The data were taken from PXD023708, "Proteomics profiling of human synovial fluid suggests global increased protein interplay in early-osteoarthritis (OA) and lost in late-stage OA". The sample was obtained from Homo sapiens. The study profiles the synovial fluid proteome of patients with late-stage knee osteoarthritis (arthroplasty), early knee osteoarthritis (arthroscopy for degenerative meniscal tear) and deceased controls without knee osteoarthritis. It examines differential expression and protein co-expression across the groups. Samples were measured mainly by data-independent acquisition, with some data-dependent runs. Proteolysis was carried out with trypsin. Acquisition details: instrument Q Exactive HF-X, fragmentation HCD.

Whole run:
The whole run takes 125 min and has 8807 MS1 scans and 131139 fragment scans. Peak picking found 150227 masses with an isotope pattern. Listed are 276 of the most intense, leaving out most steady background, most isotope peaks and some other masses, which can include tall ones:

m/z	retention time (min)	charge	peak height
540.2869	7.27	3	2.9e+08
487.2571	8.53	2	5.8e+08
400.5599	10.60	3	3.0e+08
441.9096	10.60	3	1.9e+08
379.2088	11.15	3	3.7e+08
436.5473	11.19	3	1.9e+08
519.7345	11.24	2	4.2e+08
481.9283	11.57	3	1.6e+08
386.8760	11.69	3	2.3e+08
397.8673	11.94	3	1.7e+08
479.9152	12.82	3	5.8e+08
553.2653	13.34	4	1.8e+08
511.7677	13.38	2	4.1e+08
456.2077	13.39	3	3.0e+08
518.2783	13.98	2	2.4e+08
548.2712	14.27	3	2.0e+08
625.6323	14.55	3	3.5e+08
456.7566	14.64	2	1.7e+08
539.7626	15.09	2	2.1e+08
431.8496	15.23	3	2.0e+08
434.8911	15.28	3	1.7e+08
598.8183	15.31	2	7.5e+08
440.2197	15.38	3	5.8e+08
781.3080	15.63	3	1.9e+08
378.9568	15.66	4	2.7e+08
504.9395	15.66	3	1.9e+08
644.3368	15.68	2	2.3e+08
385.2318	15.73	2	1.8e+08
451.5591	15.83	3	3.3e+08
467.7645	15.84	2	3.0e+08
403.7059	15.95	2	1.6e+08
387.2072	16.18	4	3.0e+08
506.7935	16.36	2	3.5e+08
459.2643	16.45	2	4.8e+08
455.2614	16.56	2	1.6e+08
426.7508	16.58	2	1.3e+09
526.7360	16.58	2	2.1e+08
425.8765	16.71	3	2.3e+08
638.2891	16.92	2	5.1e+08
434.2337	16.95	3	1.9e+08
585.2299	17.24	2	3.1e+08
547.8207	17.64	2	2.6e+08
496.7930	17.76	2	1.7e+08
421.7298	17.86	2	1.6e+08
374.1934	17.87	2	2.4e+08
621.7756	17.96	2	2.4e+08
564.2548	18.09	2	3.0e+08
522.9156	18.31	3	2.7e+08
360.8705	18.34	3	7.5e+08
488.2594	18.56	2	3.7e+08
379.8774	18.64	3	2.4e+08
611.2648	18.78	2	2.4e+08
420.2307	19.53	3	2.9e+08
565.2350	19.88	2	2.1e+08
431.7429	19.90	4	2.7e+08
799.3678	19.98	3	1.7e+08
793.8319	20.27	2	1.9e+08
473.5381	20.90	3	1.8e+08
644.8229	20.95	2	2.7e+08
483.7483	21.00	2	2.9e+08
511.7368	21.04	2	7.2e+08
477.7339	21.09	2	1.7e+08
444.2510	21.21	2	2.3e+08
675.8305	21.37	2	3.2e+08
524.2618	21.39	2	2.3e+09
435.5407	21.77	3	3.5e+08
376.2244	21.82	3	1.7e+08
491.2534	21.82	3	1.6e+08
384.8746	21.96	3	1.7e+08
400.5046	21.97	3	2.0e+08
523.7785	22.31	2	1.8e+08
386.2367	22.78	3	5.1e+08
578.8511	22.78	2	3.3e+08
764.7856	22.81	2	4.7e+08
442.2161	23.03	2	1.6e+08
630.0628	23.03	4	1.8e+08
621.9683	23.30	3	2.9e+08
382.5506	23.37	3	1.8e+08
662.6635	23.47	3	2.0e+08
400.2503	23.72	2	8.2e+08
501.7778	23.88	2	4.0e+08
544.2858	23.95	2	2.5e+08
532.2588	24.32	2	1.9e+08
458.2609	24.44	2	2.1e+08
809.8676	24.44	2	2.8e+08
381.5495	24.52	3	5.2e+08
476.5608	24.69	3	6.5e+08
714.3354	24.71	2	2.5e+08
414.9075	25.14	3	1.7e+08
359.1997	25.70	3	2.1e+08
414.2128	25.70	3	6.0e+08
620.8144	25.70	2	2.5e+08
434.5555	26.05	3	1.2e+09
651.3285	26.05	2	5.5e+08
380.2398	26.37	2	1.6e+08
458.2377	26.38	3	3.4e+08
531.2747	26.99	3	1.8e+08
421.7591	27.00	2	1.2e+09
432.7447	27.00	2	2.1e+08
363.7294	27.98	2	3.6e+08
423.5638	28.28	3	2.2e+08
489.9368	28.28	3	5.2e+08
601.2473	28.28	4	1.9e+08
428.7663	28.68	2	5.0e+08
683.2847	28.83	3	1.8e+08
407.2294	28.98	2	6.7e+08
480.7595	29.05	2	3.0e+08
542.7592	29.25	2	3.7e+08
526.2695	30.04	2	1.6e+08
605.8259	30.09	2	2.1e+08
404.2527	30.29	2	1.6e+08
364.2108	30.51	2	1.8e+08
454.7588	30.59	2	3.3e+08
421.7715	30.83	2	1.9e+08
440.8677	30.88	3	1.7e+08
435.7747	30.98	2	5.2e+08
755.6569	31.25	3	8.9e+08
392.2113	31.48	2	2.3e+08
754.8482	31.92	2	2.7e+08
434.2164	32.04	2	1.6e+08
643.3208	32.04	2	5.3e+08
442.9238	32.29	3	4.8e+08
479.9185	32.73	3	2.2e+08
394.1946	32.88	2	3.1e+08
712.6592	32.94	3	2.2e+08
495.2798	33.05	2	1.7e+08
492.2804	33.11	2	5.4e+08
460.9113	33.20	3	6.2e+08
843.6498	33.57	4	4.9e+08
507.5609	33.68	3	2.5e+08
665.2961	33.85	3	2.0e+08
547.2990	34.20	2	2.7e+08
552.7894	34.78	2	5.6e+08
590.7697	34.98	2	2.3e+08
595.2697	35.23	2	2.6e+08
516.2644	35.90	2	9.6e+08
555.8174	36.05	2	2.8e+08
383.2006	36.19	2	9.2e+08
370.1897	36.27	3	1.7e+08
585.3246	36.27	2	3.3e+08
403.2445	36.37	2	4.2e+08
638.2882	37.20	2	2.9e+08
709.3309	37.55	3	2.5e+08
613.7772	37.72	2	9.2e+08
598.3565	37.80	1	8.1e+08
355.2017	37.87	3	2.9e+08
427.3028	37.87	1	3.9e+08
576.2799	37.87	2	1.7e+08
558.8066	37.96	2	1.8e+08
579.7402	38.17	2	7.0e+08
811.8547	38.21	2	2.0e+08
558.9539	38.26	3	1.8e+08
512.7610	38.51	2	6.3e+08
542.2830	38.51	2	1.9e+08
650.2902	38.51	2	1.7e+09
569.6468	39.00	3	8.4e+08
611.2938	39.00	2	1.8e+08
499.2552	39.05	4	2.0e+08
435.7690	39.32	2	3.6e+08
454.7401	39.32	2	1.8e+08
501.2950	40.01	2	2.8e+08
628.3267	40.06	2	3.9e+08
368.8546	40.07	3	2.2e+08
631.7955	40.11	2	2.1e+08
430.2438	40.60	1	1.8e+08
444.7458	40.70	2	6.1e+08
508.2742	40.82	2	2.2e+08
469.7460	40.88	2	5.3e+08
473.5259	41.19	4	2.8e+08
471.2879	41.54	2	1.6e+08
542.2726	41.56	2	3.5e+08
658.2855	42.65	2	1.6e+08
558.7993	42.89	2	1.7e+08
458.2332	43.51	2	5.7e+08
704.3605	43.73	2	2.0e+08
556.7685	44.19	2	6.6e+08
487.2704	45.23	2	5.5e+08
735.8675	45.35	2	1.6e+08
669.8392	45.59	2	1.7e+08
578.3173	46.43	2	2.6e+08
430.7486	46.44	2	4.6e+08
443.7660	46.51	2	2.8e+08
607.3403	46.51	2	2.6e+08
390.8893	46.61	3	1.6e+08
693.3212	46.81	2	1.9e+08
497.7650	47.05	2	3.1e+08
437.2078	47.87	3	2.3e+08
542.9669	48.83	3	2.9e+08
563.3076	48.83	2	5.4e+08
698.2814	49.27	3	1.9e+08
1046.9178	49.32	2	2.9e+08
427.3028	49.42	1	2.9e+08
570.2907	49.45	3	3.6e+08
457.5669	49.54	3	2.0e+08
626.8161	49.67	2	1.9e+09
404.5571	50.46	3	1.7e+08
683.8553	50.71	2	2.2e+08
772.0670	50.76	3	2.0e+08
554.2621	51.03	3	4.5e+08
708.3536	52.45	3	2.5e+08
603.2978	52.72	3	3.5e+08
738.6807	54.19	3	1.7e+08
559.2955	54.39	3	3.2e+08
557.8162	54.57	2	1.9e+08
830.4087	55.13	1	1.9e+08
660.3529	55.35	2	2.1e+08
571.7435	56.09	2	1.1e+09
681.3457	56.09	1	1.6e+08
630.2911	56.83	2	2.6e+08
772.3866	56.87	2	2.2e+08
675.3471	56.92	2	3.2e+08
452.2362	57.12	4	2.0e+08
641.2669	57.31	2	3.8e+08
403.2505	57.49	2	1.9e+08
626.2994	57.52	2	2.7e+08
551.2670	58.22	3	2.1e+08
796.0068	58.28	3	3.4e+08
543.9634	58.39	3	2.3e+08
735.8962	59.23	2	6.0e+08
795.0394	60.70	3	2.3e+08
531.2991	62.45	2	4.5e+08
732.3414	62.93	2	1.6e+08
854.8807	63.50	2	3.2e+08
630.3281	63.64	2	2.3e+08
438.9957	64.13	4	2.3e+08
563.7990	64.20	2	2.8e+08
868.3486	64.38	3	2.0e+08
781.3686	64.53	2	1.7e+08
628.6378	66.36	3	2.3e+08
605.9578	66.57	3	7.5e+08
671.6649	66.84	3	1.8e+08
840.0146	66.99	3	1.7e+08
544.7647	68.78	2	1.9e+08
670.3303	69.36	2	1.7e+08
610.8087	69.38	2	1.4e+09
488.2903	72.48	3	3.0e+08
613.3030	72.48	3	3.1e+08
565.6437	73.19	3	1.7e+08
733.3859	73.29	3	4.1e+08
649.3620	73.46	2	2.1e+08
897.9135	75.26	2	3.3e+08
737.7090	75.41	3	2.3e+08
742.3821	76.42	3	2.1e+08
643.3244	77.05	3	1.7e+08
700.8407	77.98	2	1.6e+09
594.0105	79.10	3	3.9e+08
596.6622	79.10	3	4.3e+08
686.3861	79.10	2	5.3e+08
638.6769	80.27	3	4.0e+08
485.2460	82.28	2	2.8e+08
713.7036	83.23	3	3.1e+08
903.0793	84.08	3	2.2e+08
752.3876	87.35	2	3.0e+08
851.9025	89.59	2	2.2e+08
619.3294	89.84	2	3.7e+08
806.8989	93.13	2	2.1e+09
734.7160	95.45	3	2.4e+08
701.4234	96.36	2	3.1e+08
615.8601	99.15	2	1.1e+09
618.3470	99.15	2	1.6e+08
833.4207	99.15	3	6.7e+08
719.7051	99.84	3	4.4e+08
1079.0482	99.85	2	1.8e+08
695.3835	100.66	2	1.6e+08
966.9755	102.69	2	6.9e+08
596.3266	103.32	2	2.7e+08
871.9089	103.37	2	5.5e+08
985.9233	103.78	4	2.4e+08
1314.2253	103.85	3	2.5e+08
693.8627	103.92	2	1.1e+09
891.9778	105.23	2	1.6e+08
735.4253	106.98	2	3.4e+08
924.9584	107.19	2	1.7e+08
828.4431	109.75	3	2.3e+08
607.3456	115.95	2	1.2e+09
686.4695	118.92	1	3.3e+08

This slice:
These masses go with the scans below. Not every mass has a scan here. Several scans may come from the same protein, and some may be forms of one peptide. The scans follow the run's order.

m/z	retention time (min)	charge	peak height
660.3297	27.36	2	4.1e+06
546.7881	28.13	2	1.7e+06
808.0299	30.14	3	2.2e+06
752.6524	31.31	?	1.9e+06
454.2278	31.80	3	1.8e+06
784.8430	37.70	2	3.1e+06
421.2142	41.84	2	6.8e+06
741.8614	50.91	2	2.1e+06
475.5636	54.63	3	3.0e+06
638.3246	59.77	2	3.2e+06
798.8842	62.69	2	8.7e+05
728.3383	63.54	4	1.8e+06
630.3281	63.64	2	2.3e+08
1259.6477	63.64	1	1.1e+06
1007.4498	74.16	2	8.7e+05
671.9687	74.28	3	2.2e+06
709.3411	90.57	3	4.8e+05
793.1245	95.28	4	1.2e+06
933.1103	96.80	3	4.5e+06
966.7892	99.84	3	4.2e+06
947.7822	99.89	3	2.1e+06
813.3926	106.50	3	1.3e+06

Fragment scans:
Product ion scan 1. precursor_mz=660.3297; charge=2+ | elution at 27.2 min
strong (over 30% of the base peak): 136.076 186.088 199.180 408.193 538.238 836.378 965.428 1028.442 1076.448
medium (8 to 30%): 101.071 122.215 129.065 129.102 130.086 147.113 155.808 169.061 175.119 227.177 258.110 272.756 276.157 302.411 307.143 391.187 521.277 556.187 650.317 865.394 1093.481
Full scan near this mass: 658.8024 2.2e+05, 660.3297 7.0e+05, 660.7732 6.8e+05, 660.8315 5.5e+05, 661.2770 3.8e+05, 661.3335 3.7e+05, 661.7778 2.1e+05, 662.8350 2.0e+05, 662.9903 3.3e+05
Explained peaks: 101.071 immonium Q | 129.102 y1-H2O | 130.086 y1-NH3 | 147.113 y1 | 199.180 a2 | 227.177 b2 | 258.110 internal QE | 307.143 y2 | 408.193 y3 | 521.277 y4 | 538.238 y9-H2O++ | 650.317 y5 | 836.378 y7 | 965.428 y8 | 1076.448 y9-NH3 | 1093.481 y9
What it could be: {"LIQEGEEITC[Carbamidomethyl]K": "near certain"}
Protein: Complement factor H (CFH, P08603)

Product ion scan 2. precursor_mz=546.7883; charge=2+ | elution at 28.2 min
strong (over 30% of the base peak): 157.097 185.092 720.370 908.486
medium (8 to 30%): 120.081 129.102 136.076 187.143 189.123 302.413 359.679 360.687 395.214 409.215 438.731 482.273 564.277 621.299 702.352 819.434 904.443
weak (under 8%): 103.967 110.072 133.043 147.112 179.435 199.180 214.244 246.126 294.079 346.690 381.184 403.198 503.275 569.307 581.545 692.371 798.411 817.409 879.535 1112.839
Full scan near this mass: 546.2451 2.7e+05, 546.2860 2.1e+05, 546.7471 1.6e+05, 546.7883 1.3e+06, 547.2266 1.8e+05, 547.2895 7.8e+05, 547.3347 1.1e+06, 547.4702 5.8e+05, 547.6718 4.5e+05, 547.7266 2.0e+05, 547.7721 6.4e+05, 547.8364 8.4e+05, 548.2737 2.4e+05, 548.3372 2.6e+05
Explained peaks: 110.072 immonium H | 157.097 a2 | 185.092 b2 | 189.123 y2 | 403.198 b8++ | 482.273 y5 | 503.275 y10++ | 564.277 internal PEISH | 569.307 y6 | 621.299 internal PEISHG | 904.443 b9 | 908.486 y9
What it could be: {"SPPEISHGVVA": "near certain"}
Protein: Complement factor H (CFH, P08603)

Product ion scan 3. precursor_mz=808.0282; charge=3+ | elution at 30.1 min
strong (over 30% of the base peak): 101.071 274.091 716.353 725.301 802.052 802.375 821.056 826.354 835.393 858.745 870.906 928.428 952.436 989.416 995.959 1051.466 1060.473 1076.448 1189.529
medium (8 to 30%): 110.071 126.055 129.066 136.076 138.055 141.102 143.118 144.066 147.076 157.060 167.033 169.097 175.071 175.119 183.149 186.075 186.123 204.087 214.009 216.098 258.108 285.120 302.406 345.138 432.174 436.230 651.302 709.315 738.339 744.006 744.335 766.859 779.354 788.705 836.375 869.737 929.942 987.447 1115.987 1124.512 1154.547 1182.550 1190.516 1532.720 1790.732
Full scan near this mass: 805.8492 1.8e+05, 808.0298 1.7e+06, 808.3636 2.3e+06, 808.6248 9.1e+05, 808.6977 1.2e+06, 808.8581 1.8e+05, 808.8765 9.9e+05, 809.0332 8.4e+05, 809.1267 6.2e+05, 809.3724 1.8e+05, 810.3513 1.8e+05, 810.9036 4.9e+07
Explained peaks: 101.071 immonium Q | 110.071 immonium H | 136.076 immonium Y | 147.076 a2 | 157.060 b2-H2O | 175.071 b2 | 175.119 y1 | 216.098 internal SQ | 258.108 internal QE | 285.120 b3-H2O | 345.138 internal SQE | 432.174 b4 | 436.230 y4 | 725.301 y6 | 738.339 y12++ | 766.859 y13++ | 826.354 y7 | 835.393 y14++ | 870.906 y15++ | 952.436 y16++ | 987.447 y17-NH3++ | 989.416 y8 | 995.959 y17++ | 1051.466 y18-H2O++ | 1060.473 y18++ | 1076.448 y9 | 1115.987 b20-NH3++ | 1124.512 y19++ | 1189.529 y10 | 1532.720 y13
What it could be: {"SSQESYAHGTK[Carbamidomethyl]LSYTC[Carbamidomethyl]EGGFR": "likely"}
Protein: Complement factor H (CFH, P08603), if the peptide is right

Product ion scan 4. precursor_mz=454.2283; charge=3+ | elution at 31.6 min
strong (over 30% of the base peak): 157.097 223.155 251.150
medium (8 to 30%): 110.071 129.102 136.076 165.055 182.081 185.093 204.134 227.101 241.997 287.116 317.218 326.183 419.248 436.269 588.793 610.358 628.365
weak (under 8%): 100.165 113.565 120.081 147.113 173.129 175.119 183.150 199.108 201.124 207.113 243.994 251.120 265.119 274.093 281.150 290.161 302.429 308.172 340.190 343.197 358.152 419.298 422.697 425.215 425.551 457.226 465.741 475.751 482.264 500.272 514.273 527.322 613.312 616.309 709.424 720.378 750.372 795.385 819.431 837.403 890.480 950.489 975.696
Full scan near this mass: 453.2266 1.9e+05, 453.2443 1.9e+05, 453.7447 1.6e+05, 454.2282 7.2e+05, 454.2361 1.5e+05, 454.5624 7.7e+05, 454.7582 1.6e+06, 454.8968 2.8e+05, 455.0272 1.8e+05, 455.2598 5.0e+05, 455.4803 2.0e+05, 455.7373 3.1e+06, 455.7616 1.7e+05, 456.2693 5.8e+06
Compared with scan 2, this peptide measures about 268.10 Da heavier. Shared peaks include that scan's b2. Moved by the same mass: that scan's y2 to 457.226 (y4 here), y5 to 750.372 (y7 here), y6 to 837.403 (y8 here).
Explained peaks: 110.071 immonium H | 157.097 a2 | 185.093 b2 | 287.116 y2 | 308.172 internal VAH | 340.190 internal PEI | 358.152 y3 | 425.215 y12+++ | 425.551 y12+++ isotope | 457.226 y4 | 475.751 y9++ | 588.793 y11++ | 613.312 y6 | 750.372 y7 | 837.403 y8 | 950.489 y9
What it could be: {"SPPEISHGVVAHM": "near certain"}
Protein: Complement factor H (CFH, P08603)

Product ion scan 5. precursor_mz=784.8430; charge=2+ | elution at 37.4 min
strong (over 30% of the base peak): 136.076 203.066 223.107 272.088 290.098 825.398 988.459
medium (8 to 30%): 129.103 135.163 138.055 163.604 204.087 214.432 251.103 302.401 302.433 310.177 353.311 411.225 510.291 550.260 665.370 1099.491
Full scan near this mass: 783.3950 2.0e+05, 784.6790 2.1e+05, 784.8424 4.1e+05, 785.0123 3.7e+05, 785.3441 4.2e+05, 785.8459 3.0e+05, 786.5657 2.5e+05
Explained peaks: 129.103 y1-H2O | 136.076 immonium Y | 203.066 b2 | 223.107 internal SY-CO | 251.103 internal SY | 272.088 b3-H2O | 290.098 b3 | 310.177 y2 | 411.225 y3 | 510.291 y4 | 825.398 y7 | 988.459 y8 | 1099.491 y9-NH3
What it could be: {"SDSYQYGEEVTYK": "near certain"}
Protein: Complement factor H (CFH, P08603)

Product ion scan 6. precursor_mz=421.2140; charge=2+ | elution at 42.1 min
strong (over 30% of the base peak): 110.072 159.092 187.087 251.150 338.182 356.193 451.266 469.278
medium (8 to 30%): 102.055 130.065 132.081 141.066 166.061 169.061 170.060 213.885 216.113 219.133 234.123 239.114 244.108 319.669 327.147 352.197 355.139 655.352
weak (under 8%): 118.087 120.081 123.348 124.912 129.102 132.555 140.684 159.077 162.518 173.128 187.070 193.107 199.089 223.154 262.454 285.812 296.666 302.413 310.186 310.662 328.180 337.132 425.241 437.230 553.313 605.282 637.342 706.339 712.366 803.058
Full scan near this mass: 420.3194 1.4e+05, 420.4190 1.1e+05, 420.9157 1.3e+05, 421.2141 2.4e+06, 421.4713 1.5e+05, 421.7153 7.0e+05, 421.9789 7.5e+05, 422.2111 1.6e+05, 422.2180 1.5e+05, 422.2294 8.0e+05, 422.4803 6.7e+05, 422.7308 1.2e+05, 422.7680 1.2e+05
Explained peaks: 102.055 a1 | 110.072 immonium H | 118.087 y1 | 159.077 a2 | 159.092 immonium W | 169.061 b2-H2O | 187.070 b2 | 216.113 internal GW-CO | 219.133 y2 | 223.154 internal IH-CO | 239.114 internal HT | 244.108 internal GW | 251.150 internal IH | 328.180 y5++ | 338.182 y3-H2O | 352.197 internal IHT | 355.139 b3-H2O | 356.193 y3 | 437.230 internal WIH | 451.266 y4-H2O | 469.278 y4 | 605.282 b5-H2O | 637.342 y5-H2O | 655.352 y5 | 706.339 b6-H2O | 712.366 y6
What it could be: {"EGWIHTV": "near certain"}
Protein: Complement factor H (CFH, P08603)

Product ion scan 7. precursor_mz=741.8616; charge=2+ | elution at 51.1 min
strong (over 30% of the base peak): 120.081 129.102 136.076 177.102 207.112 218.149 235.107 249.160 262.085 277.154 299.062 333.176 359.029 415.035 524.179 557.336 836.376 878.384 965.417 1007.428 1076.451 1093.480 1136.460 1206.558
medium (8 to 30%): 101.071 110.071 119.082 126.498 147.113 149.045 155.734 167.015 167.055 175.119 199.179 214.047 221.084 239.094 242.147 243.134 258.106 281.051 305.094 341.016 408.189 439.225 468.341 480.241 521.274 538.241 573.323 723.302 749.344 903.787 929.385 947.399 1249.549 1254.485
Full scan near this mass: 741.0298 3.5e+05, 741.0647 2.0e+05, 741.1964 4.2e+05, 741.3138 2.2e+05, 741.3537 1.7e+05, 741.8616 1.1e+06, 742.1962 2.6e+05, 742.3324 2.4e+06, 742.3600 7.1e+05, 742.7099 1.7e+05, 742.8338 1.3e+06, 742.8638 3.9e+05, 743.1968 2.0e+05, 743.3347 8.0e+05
Against scan 1, the neutral mass is about 163.06 Da heavier. The peaks in common include scan 1's y1, y3, y4, y7, y8 and y9.
Explained peaks: 101.071 immonium Q | 129.102 y1-H2O | 136.076 immonium Y | 147.113 y1 | 249.160 a2 | 277.154 b2 | 408.189 y3 | 521.274 y4 | 538.241 y9-H2O++ | 836.376 y7 | 947.399 y8-H2O | 965.417 y8 | 1076.451 y9-NH3 | 1093.480 y9 | 1206.558 y10
What it could be: {"YLIQEGEEITC[Carbamidomethyl]K": "near certain"}
Protein: Complement factor H (CFH, P08603)

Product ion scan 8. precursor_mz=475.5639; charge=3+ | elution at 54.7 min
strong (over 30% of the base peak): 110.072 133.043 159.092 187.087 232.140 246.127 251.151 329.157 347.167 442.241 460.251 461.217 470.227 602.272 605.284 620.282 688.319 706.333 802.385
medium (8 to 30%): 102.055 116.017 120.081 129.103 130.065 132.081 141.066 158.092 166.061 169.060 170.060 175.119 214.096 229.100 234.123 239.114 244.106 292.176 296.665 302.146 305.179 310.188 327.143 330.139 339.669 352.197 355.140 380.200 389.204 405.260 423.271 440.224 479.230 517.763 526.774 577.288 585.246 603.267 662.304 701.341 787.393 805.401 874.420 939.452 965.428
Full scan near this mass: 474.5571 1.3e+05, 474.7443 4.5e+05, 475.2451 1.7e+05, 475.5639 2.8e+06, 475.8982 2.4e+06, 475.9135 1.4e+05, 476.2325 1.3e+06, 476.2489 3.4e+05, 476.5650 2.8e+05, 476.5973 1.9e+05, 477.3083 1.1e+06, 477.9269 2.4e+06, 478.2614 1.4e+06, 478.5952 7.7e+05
Compared with scan 6, this peptide measures about 583.26 Da heavier. Shifted by that mass: scan 6's y1 to 701.341 (y6 here), y2 to 802.385 (y7 here), y3 to 939.452 (y8 here).
Explained peaks: 102.055 a1 | 110.072 immonium H | 133.043 immonium C(cam) | 158.092 y1-NH3 | 159.092 immonium W | 169.060 b2-H2O | 175.119 y1 | 232.140 y2 | 239.114 internal HT | 244.106 internal GW | 251.151 internal IH | 329.157 y3 | 352.197 internal IHT | 355.140 b3-H2O | 442.241 y4 | 461.217 y8-H2O++ | 470.227 y8++ | 517.763 y9-H2O++ | 526.774 y9++ | 585.246 y5-NH3 | 602.272 y5 | 605.284 b5-H2O | 701.341 y6 | 706.333 b6-H2O | 802.385 y7 | 805.401 b7-H2O | 939.452 y8 | 965.428 b8-H2O
What it could be: {"EGWIHTVC[Carbamidomethyl]IN[Ammonia-loss]GR": "likely"}
Protein: Complement factor H (CFH, P08603), if the peptide is right

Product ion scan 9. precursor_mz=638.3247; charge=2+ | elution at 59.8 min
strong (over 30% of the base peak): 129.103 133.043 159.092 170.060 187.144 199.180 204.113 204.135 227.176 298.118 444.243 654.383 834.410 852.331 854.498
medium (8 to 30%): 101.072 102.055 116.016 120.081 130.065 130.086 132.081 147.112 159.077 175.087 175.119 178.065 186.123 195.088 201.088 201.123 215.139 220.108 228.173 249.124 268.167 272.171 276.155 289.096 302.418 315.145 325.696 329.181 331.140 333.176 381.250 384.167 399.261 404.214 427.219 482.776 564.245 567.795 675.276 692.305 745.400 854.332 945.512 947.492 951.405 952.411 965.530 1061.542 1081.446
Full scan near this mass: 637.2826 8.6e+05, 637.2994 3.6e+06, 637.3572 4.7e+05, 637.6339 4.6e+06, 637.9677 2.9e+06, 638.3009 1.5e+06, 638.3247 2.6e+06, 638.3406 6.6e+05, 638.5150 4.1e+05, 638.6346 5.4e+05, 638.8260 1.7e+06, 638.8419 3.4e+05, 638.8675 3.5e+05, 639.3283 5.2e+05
Explained peaks: no ion series assigned
What it could be: not identified

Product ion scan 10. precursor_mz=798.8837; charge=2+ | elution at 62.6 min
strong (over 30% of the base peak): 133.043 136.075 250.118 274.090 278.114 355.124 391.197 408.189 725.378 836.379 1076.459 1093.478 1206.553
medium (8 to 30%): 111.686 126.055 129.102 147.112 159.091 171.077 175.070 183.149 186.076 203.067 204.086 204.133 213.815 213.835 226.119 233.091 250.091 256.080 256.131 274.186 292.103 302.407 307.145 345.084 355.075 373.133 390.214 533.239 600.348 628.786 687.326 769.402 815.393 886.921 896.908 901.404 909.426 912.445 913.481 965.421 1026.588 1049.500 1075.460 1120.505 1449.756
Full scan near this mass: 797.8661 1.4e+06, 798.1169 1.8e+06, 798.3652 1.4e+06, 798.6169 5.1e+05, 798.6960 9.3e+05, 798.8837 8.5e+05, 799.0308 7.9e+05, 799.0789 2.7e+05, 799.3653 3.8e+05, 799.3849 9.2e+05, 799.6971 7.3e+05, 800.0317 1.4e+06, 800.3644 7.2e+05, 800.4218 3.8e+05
Relative to scan 7, the neutral mass is about 114.04 Da heavier. Shared peaks include scan 7's y1, y3, y7, y8, y9 and y10. Shifted by that mass: that scan's b2 to 391.197 (b3 here).
Explained peaks: 129.102 y1-H2O | 133.043 immonium C(cam) | 136.075 immonium Y | 147.112 y1 | 250.118 a2 | 278.114 b2 | 307.145 y2 | 391.197 b3 | 408.189 y3 | 836.379 y7 | 965.421 y8 | 1075.460 y9-H2O | 1076.459 y9-NH3 | 1093.478 y9 | 1206.553 y10
What it could be: {"NYLIQEGEEITC[Carbamidomethyl]K": "near certain"}
Protein: Complement factor H (CFH, P08603)

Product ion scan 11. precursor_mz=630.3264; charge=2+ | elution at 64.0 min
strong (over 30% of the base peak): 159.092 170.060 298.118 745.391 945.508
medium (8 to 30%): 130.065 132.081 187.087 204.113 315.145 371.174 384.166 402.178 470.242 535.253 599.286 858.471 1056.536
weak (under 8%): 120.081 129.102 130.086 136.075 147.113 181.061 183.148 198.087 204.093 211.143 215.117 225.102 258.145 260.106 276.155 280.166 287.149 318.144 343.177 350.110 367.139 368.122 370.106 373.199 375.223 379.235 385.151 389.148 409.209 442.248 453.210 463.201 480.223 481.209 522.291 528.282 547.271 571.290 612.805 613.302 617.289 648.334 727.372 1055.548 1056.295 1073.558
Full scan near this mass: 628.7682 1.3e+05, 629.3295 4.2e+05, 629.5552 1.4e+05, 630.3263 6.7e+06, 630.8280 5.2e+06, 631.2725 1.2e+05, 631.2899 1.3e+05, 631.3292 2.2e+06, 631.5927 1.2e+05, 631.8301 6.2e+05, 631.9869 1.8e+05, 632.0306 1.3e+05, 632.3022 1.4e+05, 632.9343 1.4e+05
Explained peaks: 129.102 y1-H2O | 130.086 y1-NH3 | 147.113 y1 | 159.092 immonium W | 183.148 internal IP-CO | 211.143 internal IP | 258.145 y2-H2O | 260.106 internal C[Carbamidomethyl]V | 276.155 y2 | 287.149 a2 | 298.118 b2-NH3 | 315.145 b2 | 371.174 internal PLC[Carbamidomethyl] | 373.199 y6++ | 375.223 y3 | 384.166 b3-H2O | 385.151 b3-NH3 | 389.148 internal C[Carbamidomethyl]VE | 402.178 b3 | 470.242 internal PLC[Carbamidomethyl]V | 528.282 y9-H2O++ | 535.253 y4 | 599.286 internal PLC[Carbamidomethyl]VE | 648.334 y5 | 727.372 y6-H2O | 745.391 y6 | 858.471 y7 | 945.508 y8 | 1055.548 y9-H2O | 1056.536 y9-NH3 | 1073.558 y9
What it could be: {"WQSIPLC[Carbamidomethyl]VEK": "near certain"}
Protein: Complement factor H (CFH, P08603)

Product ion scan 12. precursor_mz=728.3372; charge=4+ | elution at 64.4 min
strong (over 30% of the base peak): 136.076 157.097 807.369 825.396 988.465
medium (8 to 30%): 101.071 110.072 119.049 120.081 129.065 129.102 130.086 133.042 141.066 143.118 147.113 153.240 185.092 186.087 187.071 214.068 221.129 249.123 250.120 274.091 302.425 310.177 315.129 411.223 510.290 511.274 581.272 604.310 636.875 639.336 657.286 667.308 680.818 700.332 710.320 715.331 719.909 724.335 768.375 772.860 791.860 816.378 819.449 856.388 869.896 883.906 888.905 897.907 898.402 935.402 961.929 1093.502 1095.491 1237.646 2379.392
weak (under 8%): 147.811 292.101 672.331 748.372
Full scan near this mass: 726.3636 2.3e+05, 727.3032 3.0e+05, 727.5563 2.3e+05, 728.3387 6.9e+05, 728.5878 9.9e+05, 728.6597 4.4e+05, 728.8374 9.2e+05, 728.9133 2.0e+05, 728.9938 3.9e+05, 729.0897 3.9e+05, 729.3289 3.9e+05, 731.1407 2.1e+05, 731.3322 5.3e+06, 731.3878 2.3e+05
Against scan 5, this peptide measures about 1341.65 Da heavier. The peaks in common include scan 5's y2, y3, y4, y7 and y8.
Explained peaks: 101.071 immonium Q | 110.072 immonium H | 129.102 y1-H2O | 130.086 y1-NH3 | 136.076 immonium Y | 147.113 y1 | 157.097 a2 | 185.092 b2 | 187.071 internal GE | 310.177 y2 | 411.223 y3 | 510.290 y4 | 639.336 y5 | 748.372 b7 | 768.375 y6 | 772.860 b15++ | 807.369 b16-H2O++ | 816.378 b16++ | 825.396 y7 | 888.905 b17-H2O++ | 897.907 b17++ | 898.402 b17++ isotope | 961.929 b18++ | 988.465 y8
What it could be: {"SPPEISHGVVAHMSDSYQYGEEVTYK": "near certain"}
Protein: Complement factor H (CFH, P08603)

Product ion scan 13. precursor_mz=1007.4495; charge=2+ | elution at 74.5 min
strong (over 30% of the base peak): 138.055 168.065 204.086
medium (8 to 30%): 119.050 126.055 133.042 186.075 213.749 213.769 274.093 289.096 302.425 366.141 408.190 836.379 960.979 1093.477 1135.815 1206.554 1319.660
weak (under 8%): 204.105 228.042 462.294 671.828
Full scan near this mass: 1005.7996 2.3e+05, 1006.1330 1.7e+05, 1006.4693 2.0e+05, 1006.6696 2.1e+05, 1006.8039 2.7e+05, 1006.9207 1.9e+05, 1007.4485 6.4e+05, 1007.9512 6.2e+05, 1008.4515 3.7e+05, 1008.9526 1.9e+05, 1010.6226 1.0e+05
Relative to scan 10, the neutral mass is about 417.13 Da heavier. Shared peaks include that scan's y3, y7, y9 and y10.
Explained peaks: 133.042 a1 | 289.096 b2 | 408.190 y3 | 836.379 y7 | 1093.477 y9 | 1206.554 y10 | 1319.660 y11
What it could be: {"C[Carbamidomethyl]QENYLIQEGEEITC[Carbamidomethyl]K": "very likely"}
Protein: Complement factor H (CFH, P08603)

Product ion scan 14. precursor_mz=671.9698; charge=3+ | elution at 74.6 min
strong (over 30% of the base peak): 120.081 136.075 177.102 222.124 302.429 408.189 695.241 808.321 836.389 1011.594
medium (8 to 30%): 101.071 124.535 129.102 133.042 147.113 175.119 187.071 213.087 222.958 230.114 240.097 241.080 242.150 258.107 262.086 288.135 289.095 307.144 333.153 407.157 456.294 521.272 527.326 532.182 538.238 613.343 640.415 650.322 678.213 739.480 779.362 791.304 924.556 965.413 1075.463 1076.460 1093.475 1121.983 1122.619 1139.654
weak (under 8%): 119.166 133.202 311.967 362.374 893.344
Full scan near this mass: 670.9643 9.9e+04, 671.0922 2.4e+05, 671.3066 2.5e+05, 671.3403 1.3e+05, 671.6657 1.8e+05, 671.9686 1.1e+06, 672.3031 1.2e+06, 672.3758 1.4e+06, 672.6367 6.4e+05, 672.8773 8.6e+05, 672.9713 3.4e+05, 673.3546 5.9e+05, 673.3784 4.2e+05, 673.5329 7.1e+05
The same neutral mass as scan 13, at another charge and at about the same time. Shared peaks include scan 13's b2, y3, y7 and y9.
Explained peaks: 101.071 immonium Q | 129.102 y1-H2O | 133.042 a1 | 136.075 immonium Y | 147.113 y1 | 187.071 internal EG | 230.114 internal QE-CO | 240.097 internal QE-H2O | 242.150 internal IQ | 258.107 internal QE | 262.086 internal TC[Carbamidomethyl] | 289.095 b2 | 307.144 y2 | 407.157 internal ENY | 408.189 y3 | 521.272 y4 | 532.182 b4 | 538.238 y9-H2O++ | 650.322 y5 | 678.213 b5-NH3 | 695.241 b5 | 779.362 y6 | 791.304 b6-NH3 | 808.321 b6 | 836.389 y7 | 965.413 y8 | 1075.463 y9-H2O | 1076.460 y9-NH3 | 1093.475 y9
What it could be: {"C[Carbamidomethyl]QENYLIQEGEEITC[Carbamidomethyl]K": "near certain"}
Protein: Complement factor H (CFH, P08603)

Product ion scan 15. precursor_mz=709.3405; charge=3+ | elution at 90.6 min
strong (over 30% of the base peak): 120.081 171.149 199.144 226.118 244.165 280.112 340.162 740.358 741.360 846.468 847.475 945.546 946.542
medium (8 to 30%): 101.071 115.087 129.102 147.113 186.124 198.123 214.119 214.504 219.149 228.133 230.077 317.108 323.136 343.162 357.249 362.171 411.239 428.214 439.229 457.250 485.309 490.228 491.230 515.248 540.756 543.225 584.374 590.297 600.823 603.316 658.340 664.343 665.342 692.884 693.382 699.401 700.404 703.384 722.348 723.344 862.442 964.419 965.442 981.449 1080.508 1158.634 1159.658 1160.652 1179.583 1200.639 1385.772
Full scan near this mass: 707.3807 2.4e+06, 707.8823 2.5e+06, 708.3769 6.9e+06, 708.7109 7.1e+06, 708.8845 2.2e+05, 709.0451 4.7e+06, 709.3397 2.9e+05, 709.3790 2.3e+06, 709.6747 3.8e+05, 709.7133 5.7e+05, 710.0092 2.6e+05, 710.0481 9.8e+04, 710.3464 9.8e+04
Explained peaks: 120.081 immonium F | 129.102 y1-H2O | 147.113 y1 | 280.112 a2 | 600.823 y11++ | 658.340 y12++ | 862.442 y7 | 981.449 b18-H2O++ | 1200.639 y11
What it could be: {"C[Carbamidomethyl]FEGFGIDGPAIAK[Carbamidomethyl]C[Carbamidomethyl]LGEK": "long shot"}
Protein: Complement factor H (CFH, P08603), if the peptide is right

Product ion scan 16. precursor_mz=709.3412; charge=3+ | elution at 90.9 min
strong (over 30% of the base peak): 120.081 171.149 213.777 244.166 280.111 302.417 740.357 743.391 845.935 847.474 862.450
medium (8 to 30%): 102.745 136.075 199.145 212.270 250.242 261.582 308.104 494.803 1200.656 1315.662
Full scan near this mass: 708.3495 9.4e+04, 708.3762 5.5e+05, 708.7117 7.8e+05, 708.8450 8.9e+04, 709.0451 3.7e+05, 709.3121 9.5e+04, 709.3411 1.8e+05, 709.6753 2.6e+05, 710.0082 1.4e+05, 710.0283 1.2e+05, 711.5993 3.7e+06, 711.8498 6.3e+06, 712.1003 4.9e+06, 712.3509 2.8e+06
Explained peaks: 120.081 immonium F | 280.111 a2 | 308.104 b2 | 743.391 y14++ | 862.450 y7 | 1200.656 y11 | 1315.662 y12
What it could be: {"C[Carbamidomethyl]FEGFGIDGPAIAK[Carbamidomethyl]C[Carbamidomethyl]LGEK": "long shot"}
Protein: Complement factor H (CFH, P08603), if the peptide is right

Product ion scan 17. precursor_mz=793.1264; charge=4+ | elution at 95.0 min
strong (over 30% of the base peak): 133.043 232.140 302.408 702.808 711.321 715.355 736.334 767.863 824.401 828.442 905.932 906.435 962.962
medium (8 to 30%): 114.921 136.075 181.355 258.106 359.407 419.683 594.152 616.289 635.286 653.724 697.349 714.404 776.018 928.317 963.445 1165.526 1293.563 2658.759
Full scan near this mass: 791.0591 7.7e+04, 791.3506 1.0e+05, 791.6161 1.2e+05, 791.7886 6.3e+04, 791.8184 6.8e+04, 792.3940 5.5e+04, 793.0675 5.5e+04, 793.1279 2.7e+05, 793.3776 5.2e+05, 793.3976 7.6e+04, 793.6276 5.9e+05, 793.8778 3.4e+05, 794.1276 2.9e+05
Explained peaks: 133.043 immonium C(cam) | 136.075 immonium Y | 232.140 y2 | 258.106 internal QE | 616.289 b6 | 635.286 y5 | 697.349 b7-H2O | 702.808 y12-NH3++ | 711.321 y12++ | 715.355 b7 | 736.334 y6 | 767.863 y13++ | 824.401 y14++ | 828.442 b8 | 905.932 y15++ | 906.435 y15++ isotope | 962.962 y16++ | 1293.563 y11
What it could be: {"DGEKVSVLC[Carbamidomethyl]QENYLIQEGEEITC[Carbamidomethyl]KDGR": "very likely"}
Protein: Complement factor H (CFH, P08603)

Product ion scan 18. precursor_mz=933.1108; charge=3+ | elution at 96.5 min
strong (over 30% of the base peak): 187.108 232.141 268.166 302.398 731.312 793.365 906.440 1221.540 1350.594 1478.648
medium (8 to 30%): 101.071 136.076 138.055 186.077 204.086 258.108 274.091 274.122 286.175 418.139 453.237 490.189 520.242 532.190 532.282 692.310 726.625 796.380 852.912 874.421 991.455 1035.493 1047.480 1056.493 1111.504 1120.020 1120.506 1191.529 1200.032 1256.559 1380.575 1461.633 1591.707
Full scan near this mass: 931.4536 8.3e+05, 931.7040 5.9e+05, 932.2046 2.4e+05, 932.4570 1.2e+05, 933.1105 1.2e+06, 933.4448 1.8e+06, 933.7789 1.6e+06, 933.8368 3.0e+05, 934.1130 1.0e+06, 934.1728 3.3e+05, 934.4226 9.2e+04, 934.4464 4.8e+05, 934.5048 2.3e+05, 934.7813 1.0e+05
Explained peaks: 101.071 immonium Q | 136.076 immonium Y | 187.108 b2 | 232.141 y2 | 258.108 internal QE | 268.166 b3-H2O | 274.122 internal LC[Carbamidomethyl] | 286.175 b3 | 418.139 internal C[Carbamidomethyl]QE | 520.242 internal ENYL | 532.282 y4 | 692.310 y5 | 731.312 y12-NH3++ | 793.365 y6 | 796.380 y13++ | 852.912 y14++ | 906.440 y7 | 991.455 y16++ | 1035.493 y8 | 1047.480 y17-NH3++ | 1111.504 y18-NH3++ | 1120.020 y18++ | 1191.529 y19-NH3++ | 1200.032 y19++ | 1221.540 y10 | 1256.559 y20++ | 1350.594 y11 | 1461.633 y12-NH3 | 1478.648 y12 | 1591.707 y13
What it could be: {"VSVLC[Carbamidomethyl]QENYLIQEGEEITC[Carbamidomethyl]K[Carbamidomethyl]DGR": "likely", "VSVLC[Carbamidomethyl]QENYLIQEGEEITC[Carbamidomethyl]KD[Carbamidomethyl]GR": "long shot"}
Protein: Complement factor H (CFH, P08603), if the peptide is right

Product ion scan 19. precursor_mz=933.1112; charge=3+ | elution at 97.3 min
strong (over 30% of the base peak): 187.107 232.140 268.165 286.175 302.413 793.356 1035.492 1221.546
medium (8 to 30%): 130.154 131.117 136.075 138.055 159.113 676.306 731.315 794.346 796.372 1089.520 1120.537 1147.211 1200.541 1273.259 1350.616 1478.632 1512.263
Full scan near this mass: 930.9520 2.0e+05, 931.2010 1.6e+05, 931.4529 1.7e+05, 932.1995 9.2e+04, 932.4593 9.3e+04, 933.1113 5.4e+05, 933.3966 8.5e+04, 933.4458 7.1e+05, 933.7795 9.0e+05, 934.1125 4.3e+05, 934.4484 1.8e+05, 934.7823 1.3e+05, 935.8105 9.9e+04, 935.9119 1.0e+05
Explained peaks: 136.075 immonium Y | 159.113 a2 | 187.107 b2 | 232.140 y2 | 268.165 b3-H2O | 286.175 b3 | 731.315 y12-NH3++ | 793.356 y6 | 796.372 y13++ | 1035.492 y8 | 1221.546 y10 | 1350.616 y11 | 1478.632 y12
What it could be: {"VSVLC[Carbamidomethyl]QENYLIQEGEEITC[Carbamidomethyl]K[Carbamidomethyl]DGR": "long shot"}
Protein: Complement factor H (CFH, P08603), if the peptide is right

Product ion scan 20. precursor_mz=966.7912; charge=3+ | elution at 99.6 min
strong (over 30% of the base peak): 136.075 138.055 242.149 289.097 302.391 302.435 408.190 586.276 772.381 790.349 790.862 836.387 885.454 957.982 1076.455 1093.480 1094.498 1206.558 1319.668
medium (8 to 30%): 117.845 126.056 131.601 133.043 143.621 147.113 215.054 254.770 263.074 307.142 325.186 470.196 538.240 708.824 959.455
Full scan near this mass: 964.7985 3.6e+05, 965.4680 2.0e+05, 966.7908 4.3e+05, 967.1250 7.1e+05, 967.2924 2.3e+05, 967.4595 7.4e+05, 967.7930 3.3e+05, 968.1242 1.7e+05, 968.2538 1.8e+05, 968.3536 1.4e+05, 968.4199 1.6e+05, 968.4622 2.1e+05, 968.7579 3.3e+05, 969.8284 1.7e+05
Explained peaks: 133.043 immonium C(cam) | 136.075 immonium Y | 147.113 y1 | 242.149 internal IQ | 289.097 internal C[Carbamidomethyl]Q | 307.142 y2 | 408.190 y3 | 470.196 b4-NH3 | 538.240 y9-H2O++ | 586.276 b5 | 708.824 b12++ | 772.381 b7 | 790.349 b13++ | 836.387 y7 | 885.454 b8 | 1076.455 y9-NH3 | 1093.480 y9 | 1206.558 y10 | 1319.668 y11
What it could be: {"DGEK[Carbamidomethyl]VSVLC[Carbamidomethyl]QENYLIQEGEEITC[Carbamidomethyl]K": "long shot"}
Protein: Complement factor H (CFH, P08603), if the peptide is right

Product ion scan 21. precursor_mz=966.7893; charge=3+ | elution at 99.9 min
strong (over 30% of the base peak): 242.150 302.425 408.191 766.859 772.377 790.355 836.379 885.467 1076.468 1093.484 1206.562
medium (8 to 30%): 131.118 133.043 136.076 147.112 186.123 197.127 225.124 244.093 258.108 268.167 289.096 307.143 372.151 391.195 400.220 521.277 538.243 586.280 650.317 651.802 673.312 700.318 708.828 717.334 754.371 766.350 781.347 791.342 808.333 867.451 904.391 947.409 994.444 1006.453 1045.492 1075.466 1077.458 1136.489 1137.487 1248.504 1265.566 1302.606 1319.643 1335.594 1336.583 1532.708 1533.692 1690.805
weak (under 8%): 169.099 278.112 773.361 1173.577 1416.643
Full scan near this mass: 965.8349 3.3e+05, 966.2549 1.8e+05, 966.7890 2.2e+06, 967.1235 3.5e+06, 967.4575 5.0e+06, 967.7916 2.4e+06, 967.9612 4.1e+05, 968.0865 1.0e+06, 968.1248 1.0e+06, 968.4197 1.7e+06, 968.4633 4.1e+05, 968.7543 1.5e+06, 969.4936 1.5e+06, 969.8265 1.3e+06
Compared with scan 14, the neutral mass is about 884.46 Da heavier. Shared peaks include that scan's y1, y2, y3, y4, y5, y7 and y9. Shifted by that mass: scan 14's b4 to 1416.643 (b12 here).
Explained peaks: 133.043 immonium C(cam) | 136.076 immonium Y | 147.112 y1 | 242.150 internal IQ | 244.093 internal EN | 258.108 internal QE | 278.112 internal NY | 289.096 internal C[Carbamidomethyl]Q | 307.143 y2 | 372.151 internal QEN | 391.195 internal NYL | 408.191 y3 | 521.277 y4 | 538.243 y9-H2O++ | 586.280 b5 | 650.317 y5 | 651.802 b11++ | 673.312 b6 | 700.318 b12-NH3++ | 708.828 b12++ | 754.371 b7-H2O | 772.377 b7 | 781.347 b13-H2O++ | 790.355 b13++ | 836.379 y7 | 867.451 b8-H2O | 885.467 b8 | 947.409 y8-H2O | 1045.492 b9 | 1075.466 y9-H2O | 1076.468 y9-NH3 | 1093.484 y9 | 1206.562 y10 | 1302.606 b11 | 1319.643 y11 | 1416.643 b12
What it could be: {"DGEK[Carbamidomethyl]VSVLC[Carbamidomethyl]QENYLIQEGEEITC[Carbamidomethyl]K": "toss-up", "DGE[Carbamidomethyl]KVSVLC[Carbamidomethyl]QENYLIQEGEEITC[Carbamidomethyl]K": "long shot", "D[Carbamidomethyl]GEKVSVLC[Carbamidomethyl]QENYLIQEGEEITC[Carbamidomethyl]K": "long shot"}
Protein: Complement factor H (CFH, P08603), if the peptide is right

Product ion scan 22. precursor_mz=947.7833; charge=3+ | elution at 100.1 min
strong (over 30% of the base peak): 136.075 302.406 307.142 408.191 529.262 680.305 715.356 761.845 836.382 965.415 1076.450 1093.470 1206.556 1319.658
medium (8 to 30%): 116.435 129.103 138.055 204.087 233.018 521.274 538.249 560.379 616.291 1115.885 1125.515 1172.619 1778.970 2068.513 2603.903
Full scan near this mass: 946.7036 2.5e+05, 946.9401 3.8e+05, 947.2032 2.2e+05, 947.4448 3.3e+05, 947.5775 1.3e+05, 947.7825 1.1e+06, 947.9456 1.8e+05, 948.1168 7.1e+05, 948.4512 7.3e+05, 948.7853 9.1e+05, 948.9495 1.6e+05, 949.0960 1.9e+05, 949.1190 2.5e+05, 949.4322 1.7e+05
Against scan 17, the neutral mass is about 328.15 Da lighter. Shared peaks include scan 17's b6 and b7. Shifted by that mass: that scan's y5 to 307.142 (y2 here), y6 to 408.191 (y3 here), y11 to 965.415 (y8 here).
Explained peaks: 129.103 y1-H2O | 136.075 immonium Y | 307.142 y2 | 408.191 y3 | 521.274 y4 | 529.262 b5 | 538.249 y9-H2O++ | 616.291 b6 | 680.305 b12++ | 715.356 b7 | 761.845 b13++ | 836.382 y7 | 965.415 y8 | 1076.450 y9-NH3 | 1093.470 y9 | 1206.556 y10 | 1319.658 y11
What it could be: {"DGEKVSVLC[Carbamidomethyl]QENYLIQEGEEITC[Carbamidomethyl]K": "near certain"}
Protein: Complement factor H (CFH, P08603)

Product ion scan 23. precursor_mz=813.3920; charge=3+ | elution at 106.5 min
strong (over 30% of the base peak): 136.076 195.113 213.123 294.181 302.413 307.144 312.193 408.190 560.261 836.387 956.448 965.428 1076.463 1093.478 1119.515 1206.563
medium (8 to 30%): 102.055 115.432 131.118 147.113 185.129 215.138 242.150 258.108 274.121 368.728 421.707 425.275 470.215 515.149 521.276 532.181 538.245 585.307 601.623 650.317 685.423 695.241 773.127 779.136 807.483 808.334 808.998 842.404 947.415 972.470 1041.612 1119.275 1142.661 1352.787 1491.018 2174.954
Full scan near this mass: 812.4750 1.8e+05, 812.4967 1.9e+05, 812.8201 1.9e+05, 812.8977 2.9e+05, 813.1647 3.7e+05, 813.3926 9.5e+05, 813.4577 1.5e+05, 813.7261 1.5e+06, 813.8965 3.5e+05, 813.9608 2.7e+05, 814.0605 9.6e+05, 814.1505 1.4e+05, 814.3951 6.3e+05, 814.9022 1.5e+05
Against scan 22, this peptide measures about 403.17 Da lighter. The peaks in common include scan 22's y2, y3, y4, y7, y8, y9 and y10. Moved by the same mass: that scan's b6 to 213.123 (b2 here).
Explained peaks: 102.055 immonium E | 136.076 immonium Y | 147.113 y1 | 185.129 a2 | 195.113 b2-H2O | 213.123 b2 | 215.138 internal IT | 242.150 internal IQ | 258.108 internal QE | 274.121 internal LC[Carbamidomethyl] | 294.181 b3-H2O | 307.144 y2 | 312.193 b3 | 408.190 y3 | 425.275 b4 | 521.276 y4 | 532.181 internal C[Carbamidomethyl]QEN | 538.245 y9-H2O++ | 585.307 b5 | 650.317 y5 | 836.387 y7 | 842.404 b7 | 947.415 y8-H2O | 956.448 b8 | 965.428 y8 | 1076.463 y9-NH3 | 1093.478 y9 | 1119.515 b9 | 1206.563 y10
What it could be: {"[Delta:H(2)C(2)]-VSVLC[Carbamidomethyl]QENYLIQEGEEITC[Carbamidomethyl]K": "very likely"}
Protein: Complement factor H (CFH, P08603)

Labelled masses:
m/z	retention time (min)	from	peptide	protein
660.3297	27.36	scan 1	LIQEGEEITC[Carbamidomethyl]K	CFH
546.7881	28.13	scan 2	SPPEISHGVVA	CFH
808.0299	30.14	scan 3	SSQESYAHGTK[Carbamidomethyl]LSYTC[Carbamidomethyl]EGGFR (uncertain)	CFH, if the peptide is right
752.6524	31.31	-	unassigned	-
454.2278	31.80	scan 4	SPPEISHGVVAHM	CFH
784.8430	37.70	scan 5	SDSYQYGEEVTYK	CFH
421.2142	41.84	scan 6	EGWIHTV	CFH
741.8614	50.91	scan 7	YLIQEGEEITC[Carbamidomethyl]K	CFH
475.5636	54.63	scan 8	EGWIHTVC[Carbamidomethyl]IN[Ammonia-loss]GR (uncertain)	CFH, if the peptide is right
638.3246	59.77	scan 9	unassigned	-
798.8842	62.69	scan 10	NYLIQEGEEITC[Carbamidomethyl]K	CFH
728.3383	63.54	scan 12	SPPEISHGVVAHMSDSYQYGEEVTYK	CFH
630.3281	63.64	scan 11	WQSIPLC[Carbamidomethyl]VEK	CFH
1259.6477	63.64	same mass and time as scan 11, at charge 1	WQSIPLC[Carbamidomethyl]VEK	CFH
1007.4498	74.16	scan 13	C[Carbamidomethyl]QENYLIQEGEEITC[Carbamidomethyl]K	CFH
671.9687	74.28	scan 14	C[Carbamidomethyl]QENYLIQEGEEITC[Carbamidomethyl]K	CFH
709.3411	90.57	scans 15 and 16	C[Carbamidomethyl]FEGFGIDGPAIAK[Carbamidomethyl]C[Carbamidomethyl]LGEK (only a guess)	CFH, if the peptide is right
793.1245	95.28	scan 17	DGEKVSVLC[Carbamidomethyl]QENYLIQEGEEITC[Carbamidomethyl]KDGR	CFH
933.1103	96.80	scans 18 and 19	VSVLC[Carbamidomethyl]QENYLIQEGEEITC[Carbamidomethyl]K[Carbamidomethyl]DGR (uncertain)	CFH, if the peptide is right
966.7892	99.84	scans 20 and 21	DGEK[Carbamidomethyl]VSVLC[Carbamidomethyl]QENYLIQEGEEITC[Carbamidomethyl]K (uncertain)	CFH, if the peptide is right
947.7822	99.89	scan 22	DGEKVSVLC[Carbamidomethyl]QENYLIQEGEEITC[Carbamidomethyl]K	CFH
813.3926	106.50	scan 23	[Delta:H(2)C(2)]-VSVLC[Carbamidomethyl]QENYLIQEGEEITC[Carbamidomethyl]K	CFH

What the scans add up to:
- Scans 1, 2, 4, 5, 6, 7, 10, 11, 12, 13, 14, 17, 22 and 23: 13 peptides of Complement factor H (CFH, P08603). These scans cover residues 785-791, 831-867 and 933-958 of its 1231 residues. Scans 3, 8, 15, 16, 18, 19, 20 and 21 may belong here too.